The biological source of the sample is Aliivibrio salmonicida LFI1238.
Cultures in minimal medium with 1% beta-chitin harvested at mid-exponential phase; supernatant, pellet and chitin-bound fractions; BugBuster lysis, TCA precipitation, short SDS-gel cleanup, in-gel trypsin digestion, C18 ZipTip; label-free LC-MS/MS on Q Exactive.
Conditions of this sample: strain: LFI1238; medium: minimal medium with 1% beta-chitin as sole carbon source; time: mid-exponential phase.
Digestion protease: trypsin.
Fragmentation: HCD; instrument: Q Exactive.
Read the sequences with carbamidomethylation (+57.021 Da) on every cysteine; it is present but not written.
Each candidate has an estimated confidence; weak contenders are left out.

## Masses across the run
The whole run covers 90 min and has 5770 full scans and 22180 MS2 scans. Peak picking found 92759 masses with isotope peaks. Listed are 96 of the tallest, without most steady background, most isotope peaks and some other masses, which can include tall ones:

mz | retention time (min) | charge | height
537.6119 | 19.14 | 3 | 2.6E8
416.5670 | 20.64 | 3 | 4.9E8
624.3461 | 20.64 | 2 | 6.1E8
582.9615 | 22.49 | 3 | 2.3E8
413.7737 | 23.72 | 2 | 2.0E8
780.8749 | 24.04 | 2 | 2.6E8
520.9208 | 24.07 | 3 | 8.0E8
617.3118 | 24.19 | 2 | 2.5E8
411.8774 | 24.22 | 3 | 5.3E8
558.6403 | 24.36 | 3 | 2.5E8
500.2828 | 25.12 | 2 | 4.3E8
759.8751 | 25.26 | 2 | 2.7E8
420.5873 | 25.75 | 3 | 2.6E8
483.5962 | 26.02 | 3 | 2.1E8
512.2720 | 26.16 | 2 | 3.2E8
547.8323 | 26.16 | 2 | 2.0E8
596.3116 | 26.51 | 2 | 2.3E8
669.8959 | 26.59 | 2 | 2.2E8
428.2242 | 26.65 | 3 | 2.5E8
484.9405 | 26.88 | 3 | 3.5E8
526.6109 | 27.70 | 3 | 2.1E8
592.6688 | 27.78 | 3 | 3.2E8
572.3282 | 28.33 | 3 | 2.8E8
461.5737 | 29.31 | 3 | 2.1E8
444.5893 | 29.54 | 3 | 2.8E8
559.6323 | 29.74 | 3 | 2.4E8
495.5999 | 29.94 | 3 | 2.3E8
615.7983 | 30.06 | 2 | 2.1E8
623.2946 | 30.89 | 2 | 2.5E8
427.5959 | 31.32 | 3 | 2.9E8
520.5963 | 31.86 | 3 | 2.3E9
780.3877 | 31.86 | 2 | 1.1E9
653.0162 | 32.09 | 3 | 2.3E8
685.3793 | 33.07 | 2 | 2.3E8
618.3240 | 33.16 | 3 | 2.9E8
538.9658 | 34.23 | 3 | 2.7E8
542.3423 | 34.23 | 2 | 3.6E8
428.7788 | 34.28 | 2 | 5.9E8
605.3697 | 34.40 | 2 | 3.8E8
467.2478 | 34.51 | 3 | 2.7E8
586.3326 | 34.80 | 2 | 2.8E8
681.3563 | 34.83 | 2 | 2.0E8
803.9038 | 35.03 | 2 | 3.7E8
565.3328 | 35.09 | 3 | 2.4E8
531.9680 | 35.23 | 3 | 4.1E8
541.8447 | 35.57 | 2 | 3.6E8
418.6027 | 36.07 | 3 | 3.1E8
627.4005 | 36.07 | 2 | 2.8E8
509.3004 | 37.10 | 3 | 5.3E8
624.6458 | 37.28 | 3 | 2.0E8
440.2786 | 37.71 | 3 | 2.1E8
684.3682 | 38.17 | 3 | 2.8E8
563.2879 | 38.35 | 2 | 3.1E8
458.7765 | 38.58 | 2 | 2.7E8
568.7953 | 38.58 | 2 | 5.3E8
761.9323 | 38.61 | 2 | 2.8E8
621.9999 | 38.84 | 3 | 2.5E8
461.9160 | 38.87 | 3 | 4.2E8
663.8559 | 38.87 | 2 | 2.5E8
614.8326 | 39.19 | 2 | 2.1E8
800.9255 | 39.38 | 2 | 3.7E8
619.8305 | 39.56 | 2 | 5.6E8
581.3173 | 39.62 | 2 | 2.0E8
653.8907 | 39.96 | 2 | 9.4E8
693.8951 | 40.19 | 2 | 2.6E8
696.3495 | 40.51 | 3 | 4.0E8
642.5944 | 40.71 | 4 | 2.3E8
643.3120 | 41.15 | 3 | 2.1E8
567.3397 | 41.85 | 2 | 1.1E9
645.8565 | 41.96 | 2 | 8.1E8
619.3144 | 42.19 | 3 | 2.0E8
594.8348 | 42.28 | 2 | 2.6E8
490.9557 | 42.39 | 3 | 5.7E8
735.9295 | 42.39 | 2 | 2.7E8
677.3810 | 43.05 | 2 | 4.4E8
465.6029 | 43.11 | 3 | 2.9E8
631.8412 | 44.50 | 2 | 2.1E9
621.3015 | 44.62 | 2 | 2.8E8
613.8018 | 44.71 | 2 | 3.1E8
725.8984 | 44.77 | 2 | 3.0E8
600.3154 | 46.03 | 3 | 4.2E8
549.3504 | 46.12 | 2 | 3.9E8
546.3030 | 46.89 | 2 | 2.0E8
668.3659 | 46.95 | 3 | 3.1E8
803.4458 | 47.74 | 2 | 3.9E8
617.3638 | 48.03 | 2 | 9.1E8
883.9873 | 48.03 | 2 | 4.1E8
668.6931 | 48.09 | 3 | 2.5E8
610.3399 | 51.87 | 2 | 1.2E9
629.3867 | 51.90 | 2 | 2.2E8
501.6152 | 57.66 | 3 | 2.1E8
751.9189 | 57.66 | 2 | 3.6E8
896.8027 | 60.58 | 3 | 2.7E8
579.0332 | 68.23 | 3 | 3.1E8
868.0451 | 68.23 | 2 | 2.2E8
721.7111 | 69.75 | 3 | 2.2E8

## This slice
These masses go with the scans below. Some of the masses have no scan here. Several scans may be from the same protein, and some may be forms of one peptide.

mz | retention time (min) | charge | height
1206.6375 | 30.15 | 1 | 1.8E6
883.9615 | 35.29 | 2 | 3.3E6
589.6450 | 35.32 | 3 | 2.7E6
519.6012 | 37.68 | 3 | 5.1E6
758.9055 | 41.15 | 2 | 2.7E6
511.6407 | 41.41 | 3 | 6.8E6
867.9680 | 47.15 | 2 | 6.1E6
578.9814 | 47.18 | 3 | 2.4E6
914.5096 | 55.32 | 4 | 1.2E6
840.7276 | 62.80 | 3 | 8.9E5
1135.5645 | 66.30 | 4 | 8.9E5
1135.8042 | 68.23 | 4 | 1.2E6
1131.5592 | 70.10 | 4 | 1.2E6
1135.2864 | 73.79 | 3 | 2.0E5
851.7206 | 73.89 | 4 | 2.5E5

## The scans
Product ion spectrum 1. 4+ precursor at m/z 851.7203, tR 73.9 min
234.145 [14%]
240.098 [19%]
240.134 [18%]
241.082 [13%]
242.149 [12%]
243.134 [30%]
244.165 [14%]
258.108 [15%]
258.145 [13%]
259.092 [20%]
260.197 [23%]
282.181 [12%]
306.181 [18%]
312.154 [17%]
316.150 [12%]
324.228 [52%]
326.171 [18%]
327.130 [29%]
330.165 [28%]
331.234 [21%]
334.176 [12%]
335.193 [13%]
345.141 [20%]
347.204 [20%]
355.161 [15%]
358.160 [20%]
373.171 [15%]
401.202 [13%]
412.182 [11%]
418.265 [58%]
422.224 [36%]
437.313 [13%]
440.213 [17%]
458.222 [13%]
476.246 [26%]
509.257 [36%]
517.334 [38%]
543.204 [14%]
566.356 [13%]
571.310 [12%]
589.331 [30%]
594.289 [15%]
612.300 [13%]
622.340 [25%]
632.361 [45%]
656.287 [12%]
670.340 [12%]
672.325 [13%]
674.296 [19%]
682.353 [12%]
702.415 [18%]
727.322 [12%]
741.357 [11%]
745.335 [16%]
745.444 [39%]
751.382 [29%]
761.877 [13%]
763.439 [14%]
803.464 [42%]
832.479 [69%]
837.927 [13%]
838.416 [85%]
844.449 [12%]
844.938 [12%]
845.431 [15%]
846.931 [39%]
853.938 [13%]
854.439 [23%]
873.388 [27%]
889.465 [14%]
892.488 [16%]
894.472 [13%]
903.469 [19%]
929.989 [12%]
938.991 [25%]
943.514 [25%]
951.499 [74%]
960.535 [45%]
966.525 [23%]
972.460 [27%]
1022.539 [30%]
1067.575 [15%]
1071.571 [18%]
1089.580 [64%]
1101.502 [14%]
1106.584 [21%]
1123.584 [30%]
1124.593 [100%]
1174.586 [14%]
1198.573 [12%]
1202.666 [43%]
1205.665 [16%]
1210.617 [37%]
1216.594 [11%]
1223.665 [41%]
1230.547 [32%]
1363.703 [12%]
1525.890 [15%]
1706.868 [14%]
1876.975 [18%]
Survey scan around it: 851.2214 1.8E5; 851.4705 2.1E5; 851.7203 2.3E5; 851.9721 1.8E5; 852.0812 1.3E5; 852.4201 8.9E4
First choice: AVSDNNSILAHQILTDLAPLLLEQSIDVSAIK via the M+2 peak (prob. 99%)
Labelled peaks: 240.13 b3-H2O+, 258.15 b3+, 260.20 y2+, 282.18 internal LAP, 312.15 internal LTD-H2O, 316.15 internal SID, 324.23 internal PLL, 327.13 internal EQS-H2O, 330.17 internal LTD, 331.23 y3+, 345.14 internal EQS, 355.16 b4-H2O+, 373.17 b4+, 401.20 internal TDLA, 418.27 y4+, 437.31 internal PLLL, 458.22 internal LEQS, 517.33 y5+, 566.36 internal PLLLE, 632.36 y6+, 682.35 b13++, 745.44 y7+, 763.44 y14++, 832.48 y8+, 837.93 b16-H2O++, 838.42 b16-NH3++, 846.93 b16++, 894.47 b17-H2O++, 903.47 b17++, 929.99 b18-H2O++, 938.99 b18++, 943.51 y9-NH3+, 960.54 y9+, 1071.57 y10-H2O+, 1089.58 y10+, 1202.67 y11+, 1363.70 b13+, 1525.89 y14+, 1876.98 b18+

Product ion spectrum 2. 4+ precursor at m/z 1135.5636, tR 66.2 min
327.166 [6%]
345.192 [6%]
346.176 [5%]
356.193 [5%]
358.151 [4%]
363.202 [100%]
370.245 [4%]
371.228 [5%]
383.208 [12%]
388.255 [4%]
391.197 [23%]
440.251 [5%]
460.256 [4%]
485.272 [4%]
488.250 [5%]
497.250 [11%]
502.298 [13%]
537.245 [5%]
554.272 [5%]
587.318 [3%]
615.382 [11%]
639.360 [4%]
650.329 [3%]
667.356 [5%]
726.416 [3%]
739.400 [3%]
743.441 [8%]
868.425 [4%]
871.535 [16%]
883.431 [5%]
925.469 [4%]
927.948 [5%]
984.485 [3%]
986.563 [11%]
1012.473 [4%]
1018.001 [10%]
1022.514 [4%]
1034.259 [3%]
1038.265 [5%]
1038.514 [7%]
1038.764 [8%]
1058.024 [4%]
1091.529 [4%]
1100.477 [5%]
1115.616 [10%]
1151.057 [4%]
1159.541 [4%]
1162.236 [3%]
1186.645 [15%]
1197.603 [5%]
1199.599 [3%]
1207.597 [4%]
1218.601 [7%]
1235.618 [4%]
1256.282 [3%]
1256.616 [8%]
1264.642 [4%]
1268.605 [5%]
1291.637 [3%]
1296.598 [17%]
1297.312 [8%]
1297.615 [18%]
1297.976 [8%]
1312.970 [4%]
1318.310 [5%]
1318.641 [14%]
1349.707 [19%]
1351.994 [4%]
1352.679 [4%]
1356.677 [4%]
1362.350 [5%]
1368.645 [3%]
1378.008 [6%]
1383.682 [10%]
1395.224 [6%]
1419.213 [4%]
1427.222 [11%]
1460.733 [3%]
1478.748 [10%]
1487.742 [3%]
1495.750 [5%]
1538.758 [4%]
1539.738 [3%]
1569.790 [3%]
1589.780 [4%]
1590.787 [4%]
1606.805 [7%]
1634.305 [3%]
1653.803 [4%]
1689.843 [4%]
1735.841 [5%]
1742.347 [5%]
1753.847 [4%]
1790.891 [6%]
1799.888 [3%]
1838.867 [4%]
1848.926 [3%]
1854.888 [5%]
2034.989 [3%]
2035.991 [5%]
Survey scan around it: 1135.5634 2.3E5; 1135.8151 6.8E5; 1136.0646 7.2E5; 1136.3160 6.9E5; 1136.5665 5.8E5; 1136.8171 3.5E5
First choice: YAGVPVWNGLTDEFHPTQILADFLTM(ox)QEYAEDKQLNQIK (prob. 99%)
Labelled peaks: 327.17 internal PTQ, 356.19 internal QLN, 358.15 internal WNG, 363.20 a4+, 370.25 y3-H2O+, 371.23 y3-NH3+, 383.21 internal PVW, 388.26 y3+, 391.20 b4+, 440.25 internal PTQI, 460.26 a5+, 485.27 y4-NH3+, 488.25 b5+, 497.25 internal PVWN, 502.30 y4+, 554.27 internal PVWNG, 587.32 b6+, 615.38 y5+, 667.36 internal PVWNGL, 726.42 y6-NH3+, 743.44 y6+, 868.43 y14-H2O++, 871.54 y7+, 927.95 y15++, 984.49 y16++, 986.56 y8+, 1058.02 y17++, 1151.06 y19++, 1186.65 y10+, 1207.60 y20++, 1256.28 y32+++, 1256.62 y32+++ isotope, 1318.31 y33+++, 1318.64 y33+++ isotope, 1349.71 y11+, 1383.68 y35+++, 1395.22 y24-CH4SO++, 1427.22 y24++, 1460.73 y12-H2O+, 1478.75 y12+, 1495.75 y25++, 1589.78 y13-NH3+, 1590.79 y13-NH3+ isotope, 1606.81 y13+, 1689.84 y14-CH4SO+, 1735.84 y14-H2O+, 1753.85 y14+, 1790.89 y15-CH4SO+, 1854.89 y15+

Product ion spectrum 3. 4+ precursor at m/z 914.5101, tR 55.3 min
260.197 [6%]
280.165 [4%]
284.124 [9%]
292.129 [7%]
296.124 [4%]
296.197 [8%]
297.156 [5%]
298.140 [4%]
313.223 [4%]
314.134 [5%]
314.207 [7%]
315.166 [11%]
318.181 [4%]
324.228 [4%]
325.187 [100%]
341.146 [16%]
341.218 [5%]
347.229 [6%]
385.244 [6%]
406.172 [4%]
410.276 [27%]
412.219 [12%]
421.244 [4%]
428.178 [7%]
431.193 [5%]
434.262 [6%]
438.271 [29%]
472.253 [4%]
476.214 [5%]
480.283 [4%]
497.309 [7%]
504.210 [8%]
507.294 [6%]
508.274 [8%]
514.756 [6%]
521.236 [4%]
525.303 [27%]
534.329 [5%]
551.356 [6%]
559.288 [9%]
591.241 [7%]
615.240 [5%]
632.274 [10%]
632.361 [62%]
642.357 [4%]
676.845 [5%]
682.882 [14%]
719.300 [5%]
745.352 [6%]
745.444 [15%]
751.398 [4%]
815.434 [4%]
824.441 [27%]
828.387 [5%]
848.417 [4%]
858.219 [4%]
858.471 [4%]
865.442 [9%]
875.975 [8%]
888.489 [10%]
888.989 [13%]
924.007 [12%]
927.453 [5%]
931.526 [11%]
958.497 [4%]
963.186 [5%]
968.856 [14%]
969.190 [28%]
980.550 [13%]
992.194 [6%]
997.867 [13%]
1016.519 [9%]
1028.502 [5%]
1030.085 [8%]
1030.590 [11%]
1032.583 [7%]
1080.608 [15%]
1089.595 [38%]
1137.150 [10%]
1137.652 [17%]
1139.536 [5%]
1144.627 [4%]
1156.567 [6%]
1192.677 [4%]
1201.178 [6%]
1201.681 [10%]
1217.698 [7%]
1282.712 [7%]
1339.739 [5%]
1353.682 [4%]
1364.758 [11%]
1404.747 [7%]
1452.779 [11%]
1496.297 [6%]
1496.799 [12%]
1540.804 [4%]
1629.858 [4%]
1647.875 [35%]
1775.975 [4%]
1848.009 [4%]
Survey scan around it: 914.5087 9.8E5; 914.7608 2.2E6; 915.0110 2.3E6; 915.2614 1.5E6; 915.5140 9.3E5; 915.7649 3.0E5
First choice: LIPLNISPENYQLTVLAKPADFKGTWLPTSSLK (prob. 98%)
Labelled peaks: 260.20 y2+, 284.12 internal PAD, 292.13 internal YQ, 296.12 internal SPE-H2O, 296.20 internal LTV-H2O, 297.16 internal NIS-H2O, 313.22 internal LAK, 314.13 internal SPE, 314.21 internal LTV, 315.17 internal NIS, 324.23 b3+, 325.19 internal PLN, 341.15 internal PEN, 341.22 internal LNI, 347.23 y3+, 385.24 internal TVLA, 406.17 internal NYQ, 410.28 internal LAKP, 412.22 internal NISP, 428.18 internal SPEN, 431.19 internal PADF, 434.26 y4+, 438.27 internal IPLN, 504.21 internal PENY, 508.27 y9-NH3++, 525.30 internal PLNIS, 534.33 b5-NH3+, 551.36 b5+, 559.29 internal PADFK, 632.36 y6+, 682.88 y12++, 745.35 internal PENYQL, 745.44 y7+, 815.43 y15-H2O++, 824.44 y15++, 888.49 y16++, 888.99 y16++ isotope, 924.01 y17++, 931.53 y8+, 968.86 y26+++, 969.19 y26+++ isotope, 980.55 y18++, 997.87 y27+++, 1030.09 y19++, 1030.59 y19++ isotope, 1032.58 y9+, 1080.61 y20++, 1089.60 y10+, 1137.15 y21++, 1137.65 y21++ isotope, 1201.18 y22++, 1201.68 y22++ isotope, 1217.70 y11+, 1282.71 y23++, 1339.74 y24++, 1364.76 y12+, 1452.78 y26++, 1496.30 y27++, 1496.80 y27++ isotope, 1629.86 y15-H2O+, 1647.88 y15+, 1775.98 y16+

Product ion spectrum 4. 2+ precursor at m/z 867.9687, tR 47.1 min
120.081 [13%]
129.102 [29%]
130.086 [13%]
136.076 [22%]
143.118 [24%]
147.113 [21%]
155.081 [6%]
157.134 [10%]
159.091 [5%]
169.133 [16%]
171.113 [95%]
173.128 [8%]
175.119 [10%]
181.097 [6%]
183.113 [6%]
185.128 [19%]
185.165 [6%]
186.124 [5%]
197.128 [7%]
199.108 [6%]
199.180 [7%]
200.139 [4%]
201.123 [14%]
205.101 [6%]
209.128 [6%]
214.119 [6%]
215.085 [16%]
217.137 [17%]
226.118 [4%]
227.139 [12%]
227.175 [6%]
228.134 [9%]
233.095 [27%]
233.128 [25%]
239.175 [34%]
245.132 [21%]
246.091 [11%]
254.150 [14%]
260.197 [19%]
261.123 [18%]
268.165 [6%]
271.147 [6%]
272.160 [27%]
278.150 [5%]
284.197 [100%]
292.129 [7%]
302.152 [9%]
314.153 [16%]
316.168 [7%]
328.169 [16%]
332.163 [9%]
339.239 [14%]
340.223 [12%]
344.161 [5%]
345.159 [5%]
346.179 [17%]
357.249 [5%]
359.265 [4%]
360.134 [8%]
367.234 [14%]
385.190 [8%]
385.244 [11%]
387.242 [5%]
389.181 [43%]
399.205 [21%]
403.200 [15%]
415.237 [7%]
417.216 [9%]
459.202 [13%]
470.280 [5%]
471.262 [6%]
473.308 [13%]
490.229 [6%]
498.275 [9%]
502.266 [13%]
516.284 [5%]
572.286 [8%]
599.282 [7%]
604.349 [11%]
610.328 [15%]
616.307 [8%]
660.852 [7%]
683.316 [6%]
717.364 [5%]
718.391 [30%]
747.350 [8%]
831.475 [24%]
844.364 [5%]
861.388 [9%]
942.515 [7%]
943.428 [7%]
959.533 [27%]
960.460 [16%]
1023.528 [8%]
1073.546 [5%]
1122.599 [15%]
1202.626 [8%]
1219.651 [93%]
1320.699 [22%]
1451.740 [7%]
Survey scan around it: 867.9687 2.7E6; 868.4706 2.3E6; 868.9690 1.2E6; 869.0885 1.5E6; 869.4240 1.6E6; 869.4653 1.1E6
First choice: VALMTPYQINMNVIK (prob. 99%)
Labelled peaks: 129.10 y1-H2O+, 130.09 y1-NH3+, 136.08 immonium Y, 143.12 a2+, 147.11 y1+, 157.13 internal AL-CO, 171.11 b2+, 181.10 internal TP-H2O, 185.13 internal AL, 186.12 internal NV-CO, 199.11 internal TP, 200.14 internal IN-CO, 205.10 internal MT-CO, 214.12 internal NV, 215.09 internal MT-H2O, 217.14 internal LM-CO, 228.13 internal IN, 233.10 internal MT, 233.13 internal PY-CO, 245.13 internal LM, 246.09 internal NM, 260.20 y2+, 261.12 internal PY, 284.20 b3+, 292.13 internal YQ, 316.17 internal ALM, 328.17 internal LMT-H2O, 345.16 internal MNV, 346.18 internal LMT, 359.27 y3+, 360.13 internal NMN, 387.24 a4+, 389.18 internal PYQ, 415.24 b4+, 417.22 internal ALMT, 459.20 internal NMNV, 473.31 y4+, 490.23 internal TPYQ, 498.28 b5-H2O+, 502.27 internal PYQI, 516.28 b5+, 604.35 y5+, 610.33 y10++, 616.31 internal PYQIN, 660.85 y11++, 717.36 y12-H2O++, 718.39 y6+, 747.35 internal PYQINM, 831.48 y7+, 942.52 y8-NH3+, 959.53 y8+, 1122.60 y9+, 1202.63 y10-NH3+, 1219.65 y10+, 1320.70 y11+, 1451.74 y12+

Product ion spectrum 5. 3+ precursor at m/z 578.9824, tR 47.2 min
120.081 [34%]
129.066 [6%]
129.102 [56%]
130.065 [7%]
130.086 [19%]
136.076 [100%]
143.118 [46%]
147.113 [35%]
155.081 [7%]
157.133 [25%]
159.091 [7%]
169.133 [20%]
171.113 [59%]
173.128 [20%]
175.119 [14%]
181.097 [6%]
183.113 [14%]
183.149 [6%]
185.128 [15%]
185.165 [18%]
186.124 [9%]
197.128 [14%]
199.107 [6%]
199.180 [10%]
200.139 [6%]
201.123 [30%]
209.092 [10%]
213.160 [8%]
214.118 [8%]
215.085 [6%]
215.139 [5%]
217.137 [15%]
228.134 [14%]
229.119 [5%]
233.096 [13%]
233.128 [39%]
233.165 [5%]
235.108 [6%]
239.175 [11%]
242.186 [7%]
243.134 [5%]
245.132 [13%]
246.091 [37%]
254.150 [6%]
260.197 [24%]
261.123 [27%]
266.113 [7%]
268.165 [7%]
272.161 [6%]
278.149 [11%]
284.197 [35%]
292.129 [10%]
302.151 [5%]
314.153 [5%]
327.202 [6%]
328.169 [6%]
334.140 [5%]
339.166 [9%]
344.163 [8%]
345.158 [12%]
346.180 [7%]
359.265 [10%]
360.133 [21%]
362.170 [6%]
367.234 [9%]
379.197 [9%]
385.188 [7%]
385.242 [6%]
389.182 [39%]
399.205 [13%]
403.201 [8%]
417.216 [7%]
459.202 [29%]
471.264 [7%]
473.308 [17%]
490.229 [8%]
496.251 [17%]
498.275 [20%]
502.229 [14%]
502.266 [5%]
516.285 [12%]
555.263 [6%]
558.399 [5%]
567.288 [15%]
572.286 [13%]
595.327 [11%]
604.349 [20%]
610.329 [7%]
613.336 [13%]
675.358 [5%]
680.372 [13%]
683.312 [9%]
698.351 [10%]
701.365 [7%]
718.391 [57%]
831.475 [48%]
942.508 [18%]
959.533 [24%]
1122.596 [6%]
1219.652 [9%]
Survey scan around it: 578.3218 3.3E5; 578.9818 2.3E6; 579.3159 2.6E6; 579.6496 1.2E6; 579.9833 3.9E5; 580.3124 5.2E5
The same neutral mass as scan 4, at another charge and at about the same time. Shared peaks include scan 4's y4+, y5+, y6+, y7+, y8+, y9+, y10+ and y10++.
First choice: VALMTPYQINMNVIK (prob. 99%)
Labelled peaks: 129.10 y1-H2O+, 130.09 y1-NH3+, 136.08 immonium Y, 143.12 a2+, 147.11 y1+, 171.11 b2+, 242.19 y2-H2O+, 260.20 y2+, 284.20 b3+, 327.20 internal NVI, 328.17 internal LMT-H2O, 344.16 internal TPY-H2O, 345.16 internal MNV, 346.18 internal LMT, 359.27 y3+, 360.13 internal NMN, 362.17 internal TPY, 389.18 internal PYQ, 417.22 internal ALMT, 459.20 internal NMNV, 473.31 y4+, 490.23 internal TPYQ, 498.28 b5-H2O+, 502.27 internal PYQI, 516.29 b5+, 595.33 b6-H2O+, 604.35 y5+, 610.33 y10++, 613.34 b6+, 701.37 y6-NH3+, 718.39 y6+, 831.48 y7+, 942.51 y8-NH3+, 959.53 y8+, 1122.60 y9+, 1219.65 y10+

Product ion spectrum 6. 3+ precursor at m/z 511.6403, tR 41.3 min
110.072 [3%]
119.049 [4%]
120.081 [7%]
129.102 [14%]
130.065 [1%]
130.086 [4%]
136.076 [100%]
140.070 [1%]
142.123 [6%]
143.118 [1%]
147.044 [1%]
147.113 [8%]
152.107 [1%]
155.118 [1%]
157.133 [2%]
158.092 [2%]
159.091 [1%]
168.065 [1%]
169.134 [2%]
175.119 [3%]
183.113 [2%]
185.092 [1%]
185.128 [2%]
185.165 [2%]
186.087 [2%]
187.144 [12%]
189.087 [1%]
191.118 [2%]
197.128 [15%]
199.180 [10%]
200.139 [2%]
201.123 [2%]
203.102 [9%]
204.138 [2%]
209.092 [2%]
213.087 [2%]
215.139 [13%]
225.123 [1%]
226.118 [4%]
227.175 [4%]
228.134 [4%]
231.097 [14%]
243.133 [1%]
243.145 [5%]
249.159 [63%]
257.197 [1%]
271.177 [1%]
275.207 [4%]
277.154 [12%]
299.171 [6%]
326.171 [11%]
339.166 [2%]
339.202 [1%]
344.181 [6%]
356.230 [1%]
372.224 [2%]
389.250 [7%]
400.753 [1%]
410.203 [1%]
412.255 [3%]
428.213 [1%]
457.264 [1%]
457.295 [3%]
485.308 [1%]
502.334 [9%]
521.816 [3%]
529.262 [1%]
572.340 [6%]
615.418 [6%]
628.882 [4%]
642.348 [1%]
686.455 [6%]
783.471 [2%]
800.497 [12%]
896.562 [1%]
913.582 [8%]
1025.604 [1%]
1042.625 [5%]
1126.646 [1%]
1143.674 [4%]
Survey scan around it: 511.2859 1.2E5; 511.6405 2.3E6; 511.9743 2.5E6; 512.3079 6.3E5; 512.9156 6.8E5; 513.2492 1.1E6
First choice: YIITEINALLNKK (prob. 99%)
Labelled peaks: 129.10 y1-H2O+, 130.09 y1-NH3+, 136.08 immonium Y, 147.11 y1+, 157.13 internal AL-CO, 158.09 internal NA-CO, 185.13 internal AL, 186.09 internal NA, 187.14 internal IT-CO, 197.13 internal IT-H2O, 199.18 internal II-CO, 200.14 internal IN-CO, 203.10 internal TE-CO, 213.09 internal TE-H2O, 215.14 internal IT, 225.12 internal EI-H2O, 227.18 internal II, 228.13 internal IN, 231.10 internal TE, 243.13 internal EI, 243.15 internal NK, 249.16 a2+, 257.20 y2-H2O+, 275.21 y2+, 277.15 b2+, 299.17 internal INA, 326.17 internal ITE-H2O, 344.18 internal ITE, 356.23 internal LNK, 372.22 b3-H2O+, 389.25 y3+, 400.75 y7++, 412.26 internal INAL, 428.21 internal EINA, 457.26 internal IITE, 457.30 y8++, 485.31 y4-NH3+, 502.33 y4+, 521.82 y9++, 572.34 y10++, 615.42 y5+, 628.88 y11++, 686.46 y6+, 783.47 y7-NH3+, 800.50 y7+, 896.56 y8-NH3+, 913.58 y8+, 1025.60 y9-NH3+, 1042.63 y9+, 1126.65 b10-H2O+, 1143.67 y10+

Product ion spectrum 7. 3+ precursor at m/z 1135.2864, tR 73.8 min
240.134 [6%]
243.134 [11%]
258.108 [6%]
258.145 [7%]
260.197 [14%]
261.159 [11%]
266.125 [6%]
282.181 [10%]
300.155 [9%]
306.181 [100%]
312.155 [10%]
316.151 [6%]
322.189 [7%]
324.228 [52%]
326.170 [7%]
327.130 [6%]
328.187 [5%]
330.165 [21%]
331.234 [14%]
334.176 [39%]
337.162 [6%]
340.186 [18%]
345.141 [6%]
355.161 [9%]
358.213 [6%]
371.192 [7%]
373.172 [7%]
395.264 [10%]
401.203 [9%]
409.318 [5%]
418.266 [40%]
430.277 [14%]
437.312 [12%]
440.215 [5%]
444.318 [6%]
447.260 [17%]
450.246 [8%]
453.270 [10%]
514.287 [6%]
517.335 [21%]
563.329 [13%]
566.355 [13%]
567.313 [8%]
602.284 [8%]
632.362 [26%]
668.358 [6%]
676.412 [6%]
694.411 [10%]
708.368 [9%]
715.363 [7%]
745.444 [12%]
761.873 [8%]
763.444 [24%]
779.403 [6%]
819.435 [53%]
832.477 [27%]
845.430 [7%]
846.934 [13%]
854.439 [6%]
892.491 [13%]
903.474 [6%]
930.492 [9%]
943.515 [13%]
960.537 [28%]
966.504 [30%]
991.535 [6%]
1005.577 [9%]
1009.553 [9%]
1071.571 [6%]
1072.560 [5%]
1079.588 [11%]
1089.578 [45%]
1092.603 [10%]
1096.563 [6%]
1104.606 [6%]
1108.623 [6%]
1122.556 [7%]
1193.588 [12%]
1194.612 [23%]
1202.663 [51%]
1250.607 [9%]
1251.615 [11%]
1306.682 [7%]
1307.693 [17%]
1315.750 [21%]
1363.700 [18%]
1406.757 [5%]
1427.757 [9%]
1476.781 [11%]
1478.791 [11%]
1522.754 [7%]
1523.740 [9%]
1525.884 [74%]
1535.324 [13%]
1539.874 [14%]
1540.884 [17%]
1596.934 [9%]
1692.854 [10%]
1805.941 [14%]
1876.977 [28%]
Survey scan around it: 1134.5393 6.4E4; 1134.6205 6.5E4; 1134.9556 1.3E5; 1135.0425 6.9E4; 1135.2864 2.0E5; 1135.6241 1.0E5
First choice: AVSDNNSILAHQILTDLAPLLLEQSIDVSAIK via the M+2 peak (prob. 99%)
Labelled peaks: 240.13 b3-H2O+, 243.13 internal LE, 258.11 internal EQ, 258.15 b3+, 260.20 y2+, 266.13 internal HQ, 282.18 internal LAP, 300.16 internal DLA, 312.16 internal LTD-H2O, 316.15 internal SID, 322.19 internal LAH, 324.23 internal PLL, 327.13 internal EQS-H2O, 328.19 internal IDV, 330.17 internal LTD, 331.23 y3+, 337.16 internal AHQ, 345.14 internal EQS, 355.16 b4-H2O+, 371.19 internal LEQ, 373.17 b4+, 395.26 internal LAPL, 401.20 internal TDLA, 418.27 y4+, 437.31 internal PLLL, 450.25 internal LAHQ, 517.34 y5+, 566.36 internal PLLLE, 632.36 y6+, 694.41 internal PLLLEQ, 745.44 y7+, 763.44 y14++, 832.48 y8+, 846.93 b16++, 903.47 b17++, 943.52 y9-NH3+, 960.54 y9+, 1071.57 y10-H2O+, 1072.56 y10-NH3+, 1089.58 y10+, 1122.56 b11+, 1202.66 y11+, 1250.61 b12+, 1251.62 b12+ isotope, 1315.75 y12+, 1363.70 b13+, 1476.78 b14+, 1525.88 y14+, 1596.93 y15+, 1692.85 b16+, 1805.94 b17+, 1876.98 b18+

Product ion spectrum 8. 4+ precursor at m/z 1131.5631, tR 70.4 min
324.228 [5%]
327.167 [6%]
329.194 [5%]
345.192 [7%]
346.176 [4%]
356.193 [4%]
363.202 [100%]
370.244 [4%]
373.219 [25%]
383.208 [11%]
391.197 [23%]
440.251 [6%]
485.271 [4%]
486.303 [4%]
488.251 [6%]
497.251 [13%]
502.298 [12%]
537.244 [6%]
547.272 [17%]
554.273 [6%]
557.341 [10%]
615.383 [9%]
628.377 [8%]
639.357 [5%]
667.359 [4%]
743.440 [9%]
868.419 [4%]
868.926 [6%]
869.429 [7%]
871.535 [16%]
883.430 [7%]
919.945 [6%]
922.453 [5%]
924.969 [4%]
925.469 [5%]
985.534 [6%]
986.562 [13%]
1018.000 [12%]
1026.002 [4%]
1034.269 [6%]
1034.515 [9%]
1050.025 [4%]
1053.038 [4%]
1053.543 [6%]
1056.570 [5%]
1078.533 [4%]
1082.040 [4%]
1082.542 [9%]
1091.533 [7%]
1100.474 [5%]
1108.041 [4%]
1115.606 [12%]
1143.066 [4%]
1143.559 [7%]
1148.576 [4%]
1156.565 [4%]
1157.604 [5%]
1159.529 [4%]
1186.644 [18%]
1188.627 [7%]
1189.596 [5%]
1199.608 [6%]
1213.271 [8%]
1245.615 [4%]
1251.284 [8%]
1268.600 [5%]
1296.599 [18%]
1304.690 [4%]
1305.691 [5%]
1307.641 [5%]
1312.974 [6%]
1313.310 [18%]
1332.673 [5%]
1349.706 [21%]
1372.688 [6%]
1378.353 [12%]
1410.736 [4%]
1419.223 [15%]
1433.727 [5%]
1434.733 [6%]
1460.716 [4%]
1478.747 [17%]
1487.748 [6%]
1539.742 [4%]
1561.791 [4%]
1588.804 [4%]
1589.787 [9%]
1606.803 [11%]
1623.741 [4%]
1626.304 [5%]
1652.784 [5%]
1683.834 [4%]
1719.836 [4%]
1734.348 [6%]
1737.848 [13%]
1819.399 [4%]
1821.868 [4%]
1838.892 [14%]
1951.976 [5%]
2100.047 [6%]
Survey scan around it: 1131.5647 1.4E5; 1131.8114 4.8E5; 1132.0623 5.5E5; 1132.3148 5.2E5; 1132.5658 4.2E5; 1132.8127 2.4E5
Compared with scan 2, the neutral mass is about 16.00 Da lighter. Shared peaks include that scan's y5+, y6+, y7+, y8+, y10+, y11+, y12+ and y13+. Shifted by that mass, divided by the ion's charge: scan 2's y14+ to 1737.85, y15+ to 1838.89, y15++ to 919.95, y17++ to 1050.03, y19++ to 1143.07.
First choice: YAGVPVWNGLTDEFHPTQILADFLTMQEYAEDKQLNQIK (prob. 99%)
Labelled peaks: 327.17 internal PTQ, 346.18 internal LTM, 356.19 internal QLN, 363.20 a4+, 370.24 y3-H2O+, 383.21 internal PVW, 391.20 b4+, 440.25 internal PTQI, 485.27 y4-NH3+, 488.25 b5+, 497.25 internal PVWN, 502.30 y4+, 554.27 internal PVWNG, 615.38 y5+, 667.36 internal PVWNGL, 743.44 y6+, 869.43 y14++, 871.54 y7+, 919.95 y15++, 986.56 y8+, 1050.03 y17++, 1115.61 y9+, 1143.07 y19++, 1143.56 y19++ isotope, 1186.64 y10+, 1199.61 y20++, 1312.97 y33+++, 1313.31 y33+++ isotope, 1332.67 y11-NH3+, 1349.71 y11+, 1378.35 y35+++, 1419.22 y24++, 1478.75 y12+, 1487.75 y25++, 1588.80 y13-H2O+, 1589.79 y13-NH3+, 1606.80 y13+, 1719.84 y14-H2O+, 1737.85 y14+, 1821.87 y15-NH3+, 1838.89 y15+, 1951.98 y16+

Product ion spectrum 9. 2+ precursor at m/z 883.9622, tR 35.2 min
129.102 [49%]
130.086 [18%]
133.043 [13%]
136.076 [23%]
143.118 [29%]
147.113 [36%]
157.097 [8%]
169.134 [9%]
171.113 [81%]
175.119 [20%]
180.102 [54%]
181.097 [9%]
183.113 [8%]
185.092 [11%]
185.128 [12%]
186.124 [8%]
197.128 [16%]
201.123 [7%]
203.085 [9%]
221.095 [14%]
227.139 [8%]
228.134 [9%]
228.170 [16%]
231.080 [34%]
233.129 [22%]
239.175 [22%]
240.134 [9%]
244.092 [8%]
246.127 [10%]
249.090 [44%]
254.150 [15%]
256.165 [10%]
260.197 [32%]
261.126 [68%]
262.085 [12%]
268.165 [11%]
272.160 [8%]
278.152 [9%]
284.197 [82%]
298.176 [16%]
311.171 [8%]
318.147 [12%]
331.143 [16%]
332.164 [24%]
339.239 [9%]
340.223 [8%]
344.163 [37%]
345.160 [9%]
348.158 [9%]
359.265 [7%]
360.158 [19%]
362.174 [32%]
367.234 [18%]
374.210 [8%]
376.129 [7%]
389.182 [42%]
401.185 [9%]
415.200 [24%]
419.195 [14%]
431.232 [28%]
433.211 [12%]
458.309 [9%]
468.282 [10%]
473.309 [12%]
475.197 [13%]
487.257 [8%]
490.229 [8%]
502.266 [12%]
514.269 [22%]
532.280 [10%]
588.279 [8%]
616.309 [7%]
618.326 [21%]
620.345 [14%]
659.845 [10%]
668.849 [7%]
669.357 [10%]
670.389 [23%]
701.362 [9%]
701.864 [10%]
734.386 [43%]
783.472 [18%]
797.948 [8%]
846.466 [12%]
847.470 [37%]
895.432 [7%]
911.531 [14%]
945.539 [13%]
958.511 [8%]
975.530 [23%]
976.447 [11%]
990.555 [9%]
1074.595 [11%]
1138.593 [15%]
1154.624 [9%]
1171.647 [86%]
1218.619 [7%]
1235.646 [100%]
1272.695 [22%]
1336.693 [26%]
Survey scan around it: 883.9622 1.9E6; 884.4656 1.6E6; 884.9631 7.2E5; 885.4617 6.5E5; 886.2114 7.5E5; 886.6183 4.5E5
Against scan 5, this peptide measures about 31.98 Da heavier. The peaks in common include scan 5's b2+, b3+, y1+, y2+, y3+ and y4+.
First choice: VALM(ox)TPYQINM(ox)NVIK (prob. 99%)
Labelled peaks: 129.10 y1-H2O+, 130.09 y1-NH3+, 136.08 immonium Y, 143.12 a2+, 147.11 y1+, 171.11 b2+, 260.20 y2+, 284.20 b3+, 332.16 internal ALM(ox), 344.16 internal LM(ox)T-H2O, 359.27 y3+, 362.17 internal LM(ox)T, 367.23 b4-CH4SO+, 376.13 internal NM(ox)N, 389.18 internal PYQ, 431.23 b4+, 433.21 internal ALM(ox)T, 468.28 b5-CH4SO+, 473.31 y4+, 475.20 internal NM(ox)NV, 490.23 internal TPYQ, 502.27 internal PYQI, 514.27 b5-H2O+, 532.28 b5+, 616.31 internal PYQIN, 618.33 y10++, 620.35 y5+, 659.85 y11-H2O++, 668.85 y11++, 669.36 y11++ isotope, 670.39 y6-CH4SO+, 734.39 y6+, 783.47 y7-CH4SO+, 847.47 y7+, 911.53 y8-CH4SO+, 958.51 y8-NH3+, 975.53 y8+, 1074.60 y9-CH4SO+, 1138.59 y9+, 1171.65 y10-CH4SO+, 1218.62 y10-NH3+, 1235.65 y10+, 1272.70 y11-CH4SO+, 1336.69 y11+

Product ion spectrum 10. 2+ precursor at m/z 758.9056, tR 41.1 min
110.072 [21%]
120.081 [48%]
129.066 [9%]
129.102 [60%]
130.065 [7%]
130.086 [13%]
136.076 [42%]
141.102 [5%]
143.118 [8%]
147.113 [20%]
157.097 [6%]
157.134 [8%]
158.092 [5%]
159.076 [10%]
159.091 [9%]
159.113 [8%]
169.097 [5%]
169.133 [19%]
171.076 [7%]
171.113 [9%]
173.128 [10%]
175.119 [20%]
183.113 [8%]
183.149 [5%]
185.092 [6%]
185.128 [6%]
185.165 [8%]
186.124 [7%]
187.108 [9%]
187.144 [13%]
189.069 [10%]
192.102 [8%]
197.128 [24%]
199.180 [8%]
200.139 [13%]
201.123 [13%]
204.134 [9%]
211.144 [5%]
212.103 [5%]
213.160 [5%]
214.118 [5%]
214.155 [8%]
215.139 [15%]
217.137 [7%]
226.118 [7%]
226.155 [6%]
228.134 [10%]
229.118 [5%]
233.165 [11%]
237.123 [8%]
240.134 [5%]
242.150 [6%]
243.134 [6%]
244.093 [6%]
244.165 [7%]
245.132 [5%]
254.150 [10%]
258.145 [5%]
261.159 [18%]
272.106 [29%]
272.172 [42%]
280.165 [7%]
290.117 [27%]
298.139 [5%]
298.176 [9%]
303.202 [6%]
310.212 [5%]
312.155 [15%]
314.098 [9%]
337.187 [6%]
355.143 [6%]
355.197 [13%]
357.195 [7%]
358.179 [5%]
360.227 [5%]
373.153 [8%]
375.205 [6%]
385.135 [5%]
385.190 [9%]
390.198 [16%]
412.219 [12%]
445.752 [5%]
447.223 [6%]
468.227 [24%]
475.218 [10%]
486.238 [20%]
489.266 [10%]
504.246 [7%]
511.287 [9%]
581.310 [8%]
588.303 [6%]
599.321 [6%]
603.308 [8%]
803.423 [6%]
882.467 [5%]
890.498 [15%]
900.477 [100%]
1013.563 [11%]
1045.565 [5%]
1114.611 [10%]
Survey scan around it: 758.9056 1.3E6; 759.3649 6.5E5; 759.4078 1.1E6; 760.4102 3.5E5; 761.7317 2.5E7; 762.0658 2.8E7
First choice: MGTLTIPSLNVGGEK (prob. 99%)
Labelled peaks: 129.10 y1-H2O+, 130.09 y1-NH3+, 147.11 y1+, 189.07 b2+, 214.12 internal VGG, 244.09 internal GGE, 258.15 y2-H2O+, 272.11 b3-H2O+, 280.17 internal IPS-H2O, 290.12 b3+, 298.18 internal IPS, 385.19 b4-H2O+, 390.20 y4+, 412.22 internal PSLN, 486.24 b5-H2O+, 489.27 y5+, 504.25 b5+, 511.29 internal PSLNV, 599.32 b6-H2O+, 603.31 y6+, 803.42 y8+, 882.47 y9-H2O+, 900.48 y9+, 1013.56 y10+, 1114.61 y11+

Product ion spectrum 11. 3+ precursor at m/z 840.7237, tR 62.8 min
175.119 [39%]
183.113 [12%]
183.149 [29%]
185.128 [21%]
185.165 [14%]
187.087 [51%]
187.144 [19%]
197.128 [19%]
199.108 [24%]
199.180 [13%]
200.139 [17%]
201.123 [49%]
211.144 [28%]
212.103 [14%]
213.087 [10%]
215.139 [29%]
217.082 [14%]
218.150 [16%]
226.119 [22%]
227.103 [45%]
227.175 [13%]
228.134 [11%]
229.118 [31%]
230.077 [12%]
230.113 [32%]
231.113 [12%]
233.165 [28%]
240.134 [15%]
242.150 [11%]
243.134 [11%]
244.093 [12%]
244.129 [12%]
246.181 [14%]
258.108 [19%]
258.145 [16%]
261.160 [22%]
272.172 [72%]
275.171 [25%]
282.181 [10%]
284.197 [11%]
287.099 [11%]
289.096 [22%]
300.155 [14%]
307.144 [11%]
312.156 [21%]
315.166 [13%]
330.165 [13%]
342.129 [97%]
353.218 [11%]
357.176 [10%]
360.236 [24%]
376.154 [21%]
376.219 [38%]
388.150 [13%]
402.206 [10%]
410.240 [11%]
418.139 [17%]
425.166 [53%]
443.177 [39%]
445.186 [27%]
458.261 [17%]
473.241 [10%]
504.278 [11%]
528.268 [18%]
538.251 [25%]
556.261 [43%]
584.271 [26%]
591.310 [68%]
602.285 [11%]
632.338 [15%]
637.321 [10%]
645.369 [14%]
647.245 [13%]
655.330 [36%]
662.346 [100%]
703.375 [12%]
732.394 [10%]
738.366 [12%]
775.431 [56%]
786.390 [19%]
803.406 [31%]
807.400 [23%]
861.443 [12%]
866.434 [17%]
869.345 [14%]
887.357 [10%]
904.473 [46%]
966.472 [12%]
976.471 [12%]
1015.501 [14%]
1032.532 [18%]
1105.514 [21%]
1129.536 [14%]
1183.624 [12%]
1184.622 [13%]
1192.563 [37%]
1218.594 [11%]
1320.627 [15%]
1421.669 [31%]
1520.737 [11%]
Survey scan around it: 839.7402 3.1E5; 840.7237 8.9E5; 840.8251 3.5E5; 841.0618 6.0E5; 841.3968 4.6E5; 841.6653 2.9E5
First choice: (pyro)-QFWPEDTLVTQCQEIASQTGAK (prob. 90%)
Labelled peaks: 200.14 y2-H2O+, 201.12 y2-NH3+, 212.10 internal TGA-H2O, 218.15 y2+, 230.11 internal TGA, 231.11 a2+, 244.13 y5-NH3++, 258.15 y3-NH3+, 275.17 y3+, 312.16 internal DTL-H2O, 330.17 internal DTL, 342.13 internal PED, 376.22 y4+, 418.14 internal CQE, 443.18 internal PEDT, 445.19 b3+, 504.28 y5+, 556.26 internal PEDTL, 591.31 y6+, 655.33 internal PEDTLV, 662.35 y7+, 775.43 y8+, 869.35 b7-H2O+, 887.36 b7+, 904.47 y9+, 1015.50 y10-NH3+, 1032.53 y10+, 1192.56 y11+, 1320.63 y12+, 1421.67 y13+, 1520.74 y14+

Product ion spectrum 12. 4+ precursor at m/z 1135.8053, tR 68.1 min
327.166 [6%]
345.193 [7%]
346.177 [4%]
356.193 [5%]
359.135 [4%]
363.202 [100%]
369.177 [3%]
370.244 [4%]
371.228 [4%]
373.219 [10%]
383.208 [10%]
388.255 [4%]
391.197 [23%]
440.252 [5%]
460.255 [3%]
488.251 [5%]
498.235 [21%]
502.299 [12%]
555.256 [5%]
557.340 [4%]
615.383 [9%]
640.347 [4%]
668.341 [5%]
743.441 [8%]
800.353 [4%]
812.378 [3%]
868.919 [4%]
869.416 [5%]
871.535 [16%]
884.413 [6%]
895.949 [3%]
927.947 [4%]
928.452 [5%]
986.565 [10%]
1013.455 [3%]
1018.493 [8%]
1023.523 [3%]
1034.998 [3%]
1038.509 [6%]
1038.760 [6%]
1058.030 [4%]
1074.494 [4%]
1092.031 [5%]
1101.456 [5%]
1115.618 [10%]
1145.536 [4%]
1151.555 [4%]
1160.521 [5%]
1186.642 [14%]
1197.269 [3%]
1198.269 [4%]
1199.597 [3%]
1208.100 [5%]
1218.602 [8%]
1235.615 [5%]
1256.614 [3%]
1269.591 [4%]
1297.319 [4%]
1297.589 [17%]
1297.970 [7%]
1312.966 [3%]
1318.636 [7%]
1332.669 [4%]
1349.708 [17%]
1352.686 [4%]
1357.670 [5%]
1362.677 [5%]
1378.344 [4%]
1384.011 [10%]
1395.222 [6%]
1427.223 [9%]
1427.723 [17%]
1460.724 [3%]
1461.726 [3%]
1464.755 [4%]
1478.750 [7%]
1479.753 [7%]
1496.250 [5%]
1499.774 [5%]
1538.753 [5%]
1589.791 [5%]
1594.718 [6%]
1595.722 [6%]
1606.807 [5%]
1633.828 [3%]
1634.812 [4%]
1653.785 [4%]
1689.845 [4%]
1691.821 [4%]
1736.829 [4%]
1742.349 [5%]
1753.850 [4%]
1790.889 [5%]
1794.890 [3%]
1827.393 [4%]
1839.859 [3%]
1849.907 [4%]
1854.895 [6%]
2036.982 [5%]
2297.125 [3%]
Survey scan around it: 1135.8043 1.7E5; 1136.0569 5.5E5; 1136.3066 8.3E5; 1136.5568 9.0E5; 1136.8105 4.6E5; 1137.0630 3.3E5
First choice: YAGVPVWNGLTDEFHPTQ(deam)ILADFLTM(ox)QEYAEDKQLNQIK (prob. 40%)
Labelled peaks: 356.19 internal QLN, 363.20 a4+, 370.24 y3-H2O+, 371.23 y3-NH3+, 383.21 internal PVW, 388.26 y3+, 391.20 b4+, 460.26 a5+, 488.25 b5+, 502.30 y4+, 615.38 y5+, 743.44 y6+, 868.92 y14-NH3++, 869.42 y14-NH3++ isotope, 871.54 y7+, 895.95 y15-CH4SO++, 927.95 y15++, 928.45 y15++ isotope, 986.57 y8+, 1058.03 y17++, 1115.62 y9+, 1186.64 y10+, 1199.60 y30+++, 1218.60 y31+++, 1256.61 y32+++, 1318.64 y33+++, 1332.67 y11-NH3+, 1349.71 y11+, 1384.01 y35+++, 1427.72 y24++, 1460.72 y12-H2O+, 1461.73 y12-NH3+, 1478.75 y12+, 1479.75 y12+ isotope, 1496.25 y25++, 1589.79 y13-NH3+, 1606.81 y13+, 1689.85 y14-CH4SO+, 1691.82 y28++, 1736.83 y14-NH3+, 1742.35 y29++, 1753.85 y14+, 1790.89 y15-CH4SO+, 1827.39 y31++, 1854.90 y15+

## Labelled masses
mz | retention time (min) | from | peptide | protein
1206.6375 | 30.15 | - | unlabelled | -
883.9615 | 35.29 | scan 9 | VALM(ox)TPYQINM(ox)NVIK | argI
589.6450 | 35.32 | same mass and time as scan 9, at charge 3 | VALM(ox)TPYQINM(ox)NVIK | argI
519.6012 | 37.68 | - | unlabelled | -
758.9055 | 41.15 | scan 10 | MGTLTIPSLNVGGEK | Membrane protein (B6ERE3)
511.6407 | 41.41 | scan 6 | YIITEINALLNKK | Membrane protein (B6ERE3)
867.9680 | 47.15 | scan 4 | VALMTPYQINMNVIK | argI
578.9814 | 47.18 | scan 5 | VALMTPYQINMNVIK | argI
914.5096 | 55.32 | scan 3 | LIPLNISPENYQLTVLAKPADFKGTWLPTSSLK | Membrane protein (B6ERE3)
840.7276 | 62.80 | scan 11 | (pyro)-QFWPEDTLVTQCQEIASQTGAK | argI
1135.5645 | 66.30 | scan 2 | YAGVPVWNGLTDEFHPTQILADFLTM(ox)QEYAEDKQLNQIK | argI
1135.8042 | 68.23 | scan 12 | YAGVPVWNGLTDEFHPTQ(deam)ILADFLTM(ox)QEYAEDKQLNQIK (only a guess) | argI, if the peptide is right
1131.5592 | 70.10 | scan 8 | YAGVPVWNGLTDEFHPTQILADFLTMQEYAEDKQLNQIK | argI
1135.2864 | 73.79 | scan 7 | AVSDNNSILAHQILTDLAPLLLEQSIDVSAIK via the M+2 peak | Membrane protein (B6ERE3)
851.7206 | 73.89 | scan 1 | AVSDNNSILAHQILTDLAPLLLEQSIDVSAIK via the M+2 peak | Membrane protein (B6ERE3)

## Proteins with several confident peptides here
- Scans 1, 3, 6, 7 and 10: 4 peptides of Membrane protein (VSAL_II0522, B6ERE3). These scans cover residues 124-138, 264-296, 489-520 and 543-555 of its 568 residues.
- Scans 2, 4, 5, 8, 9 and 11: 3 peptides of Ornithine carbamoyltransferase (argI, B6EMS6). These scans cover residues 121-159, 192-213 and 249-263 of its 334 residues. Scan 12 may belong here too.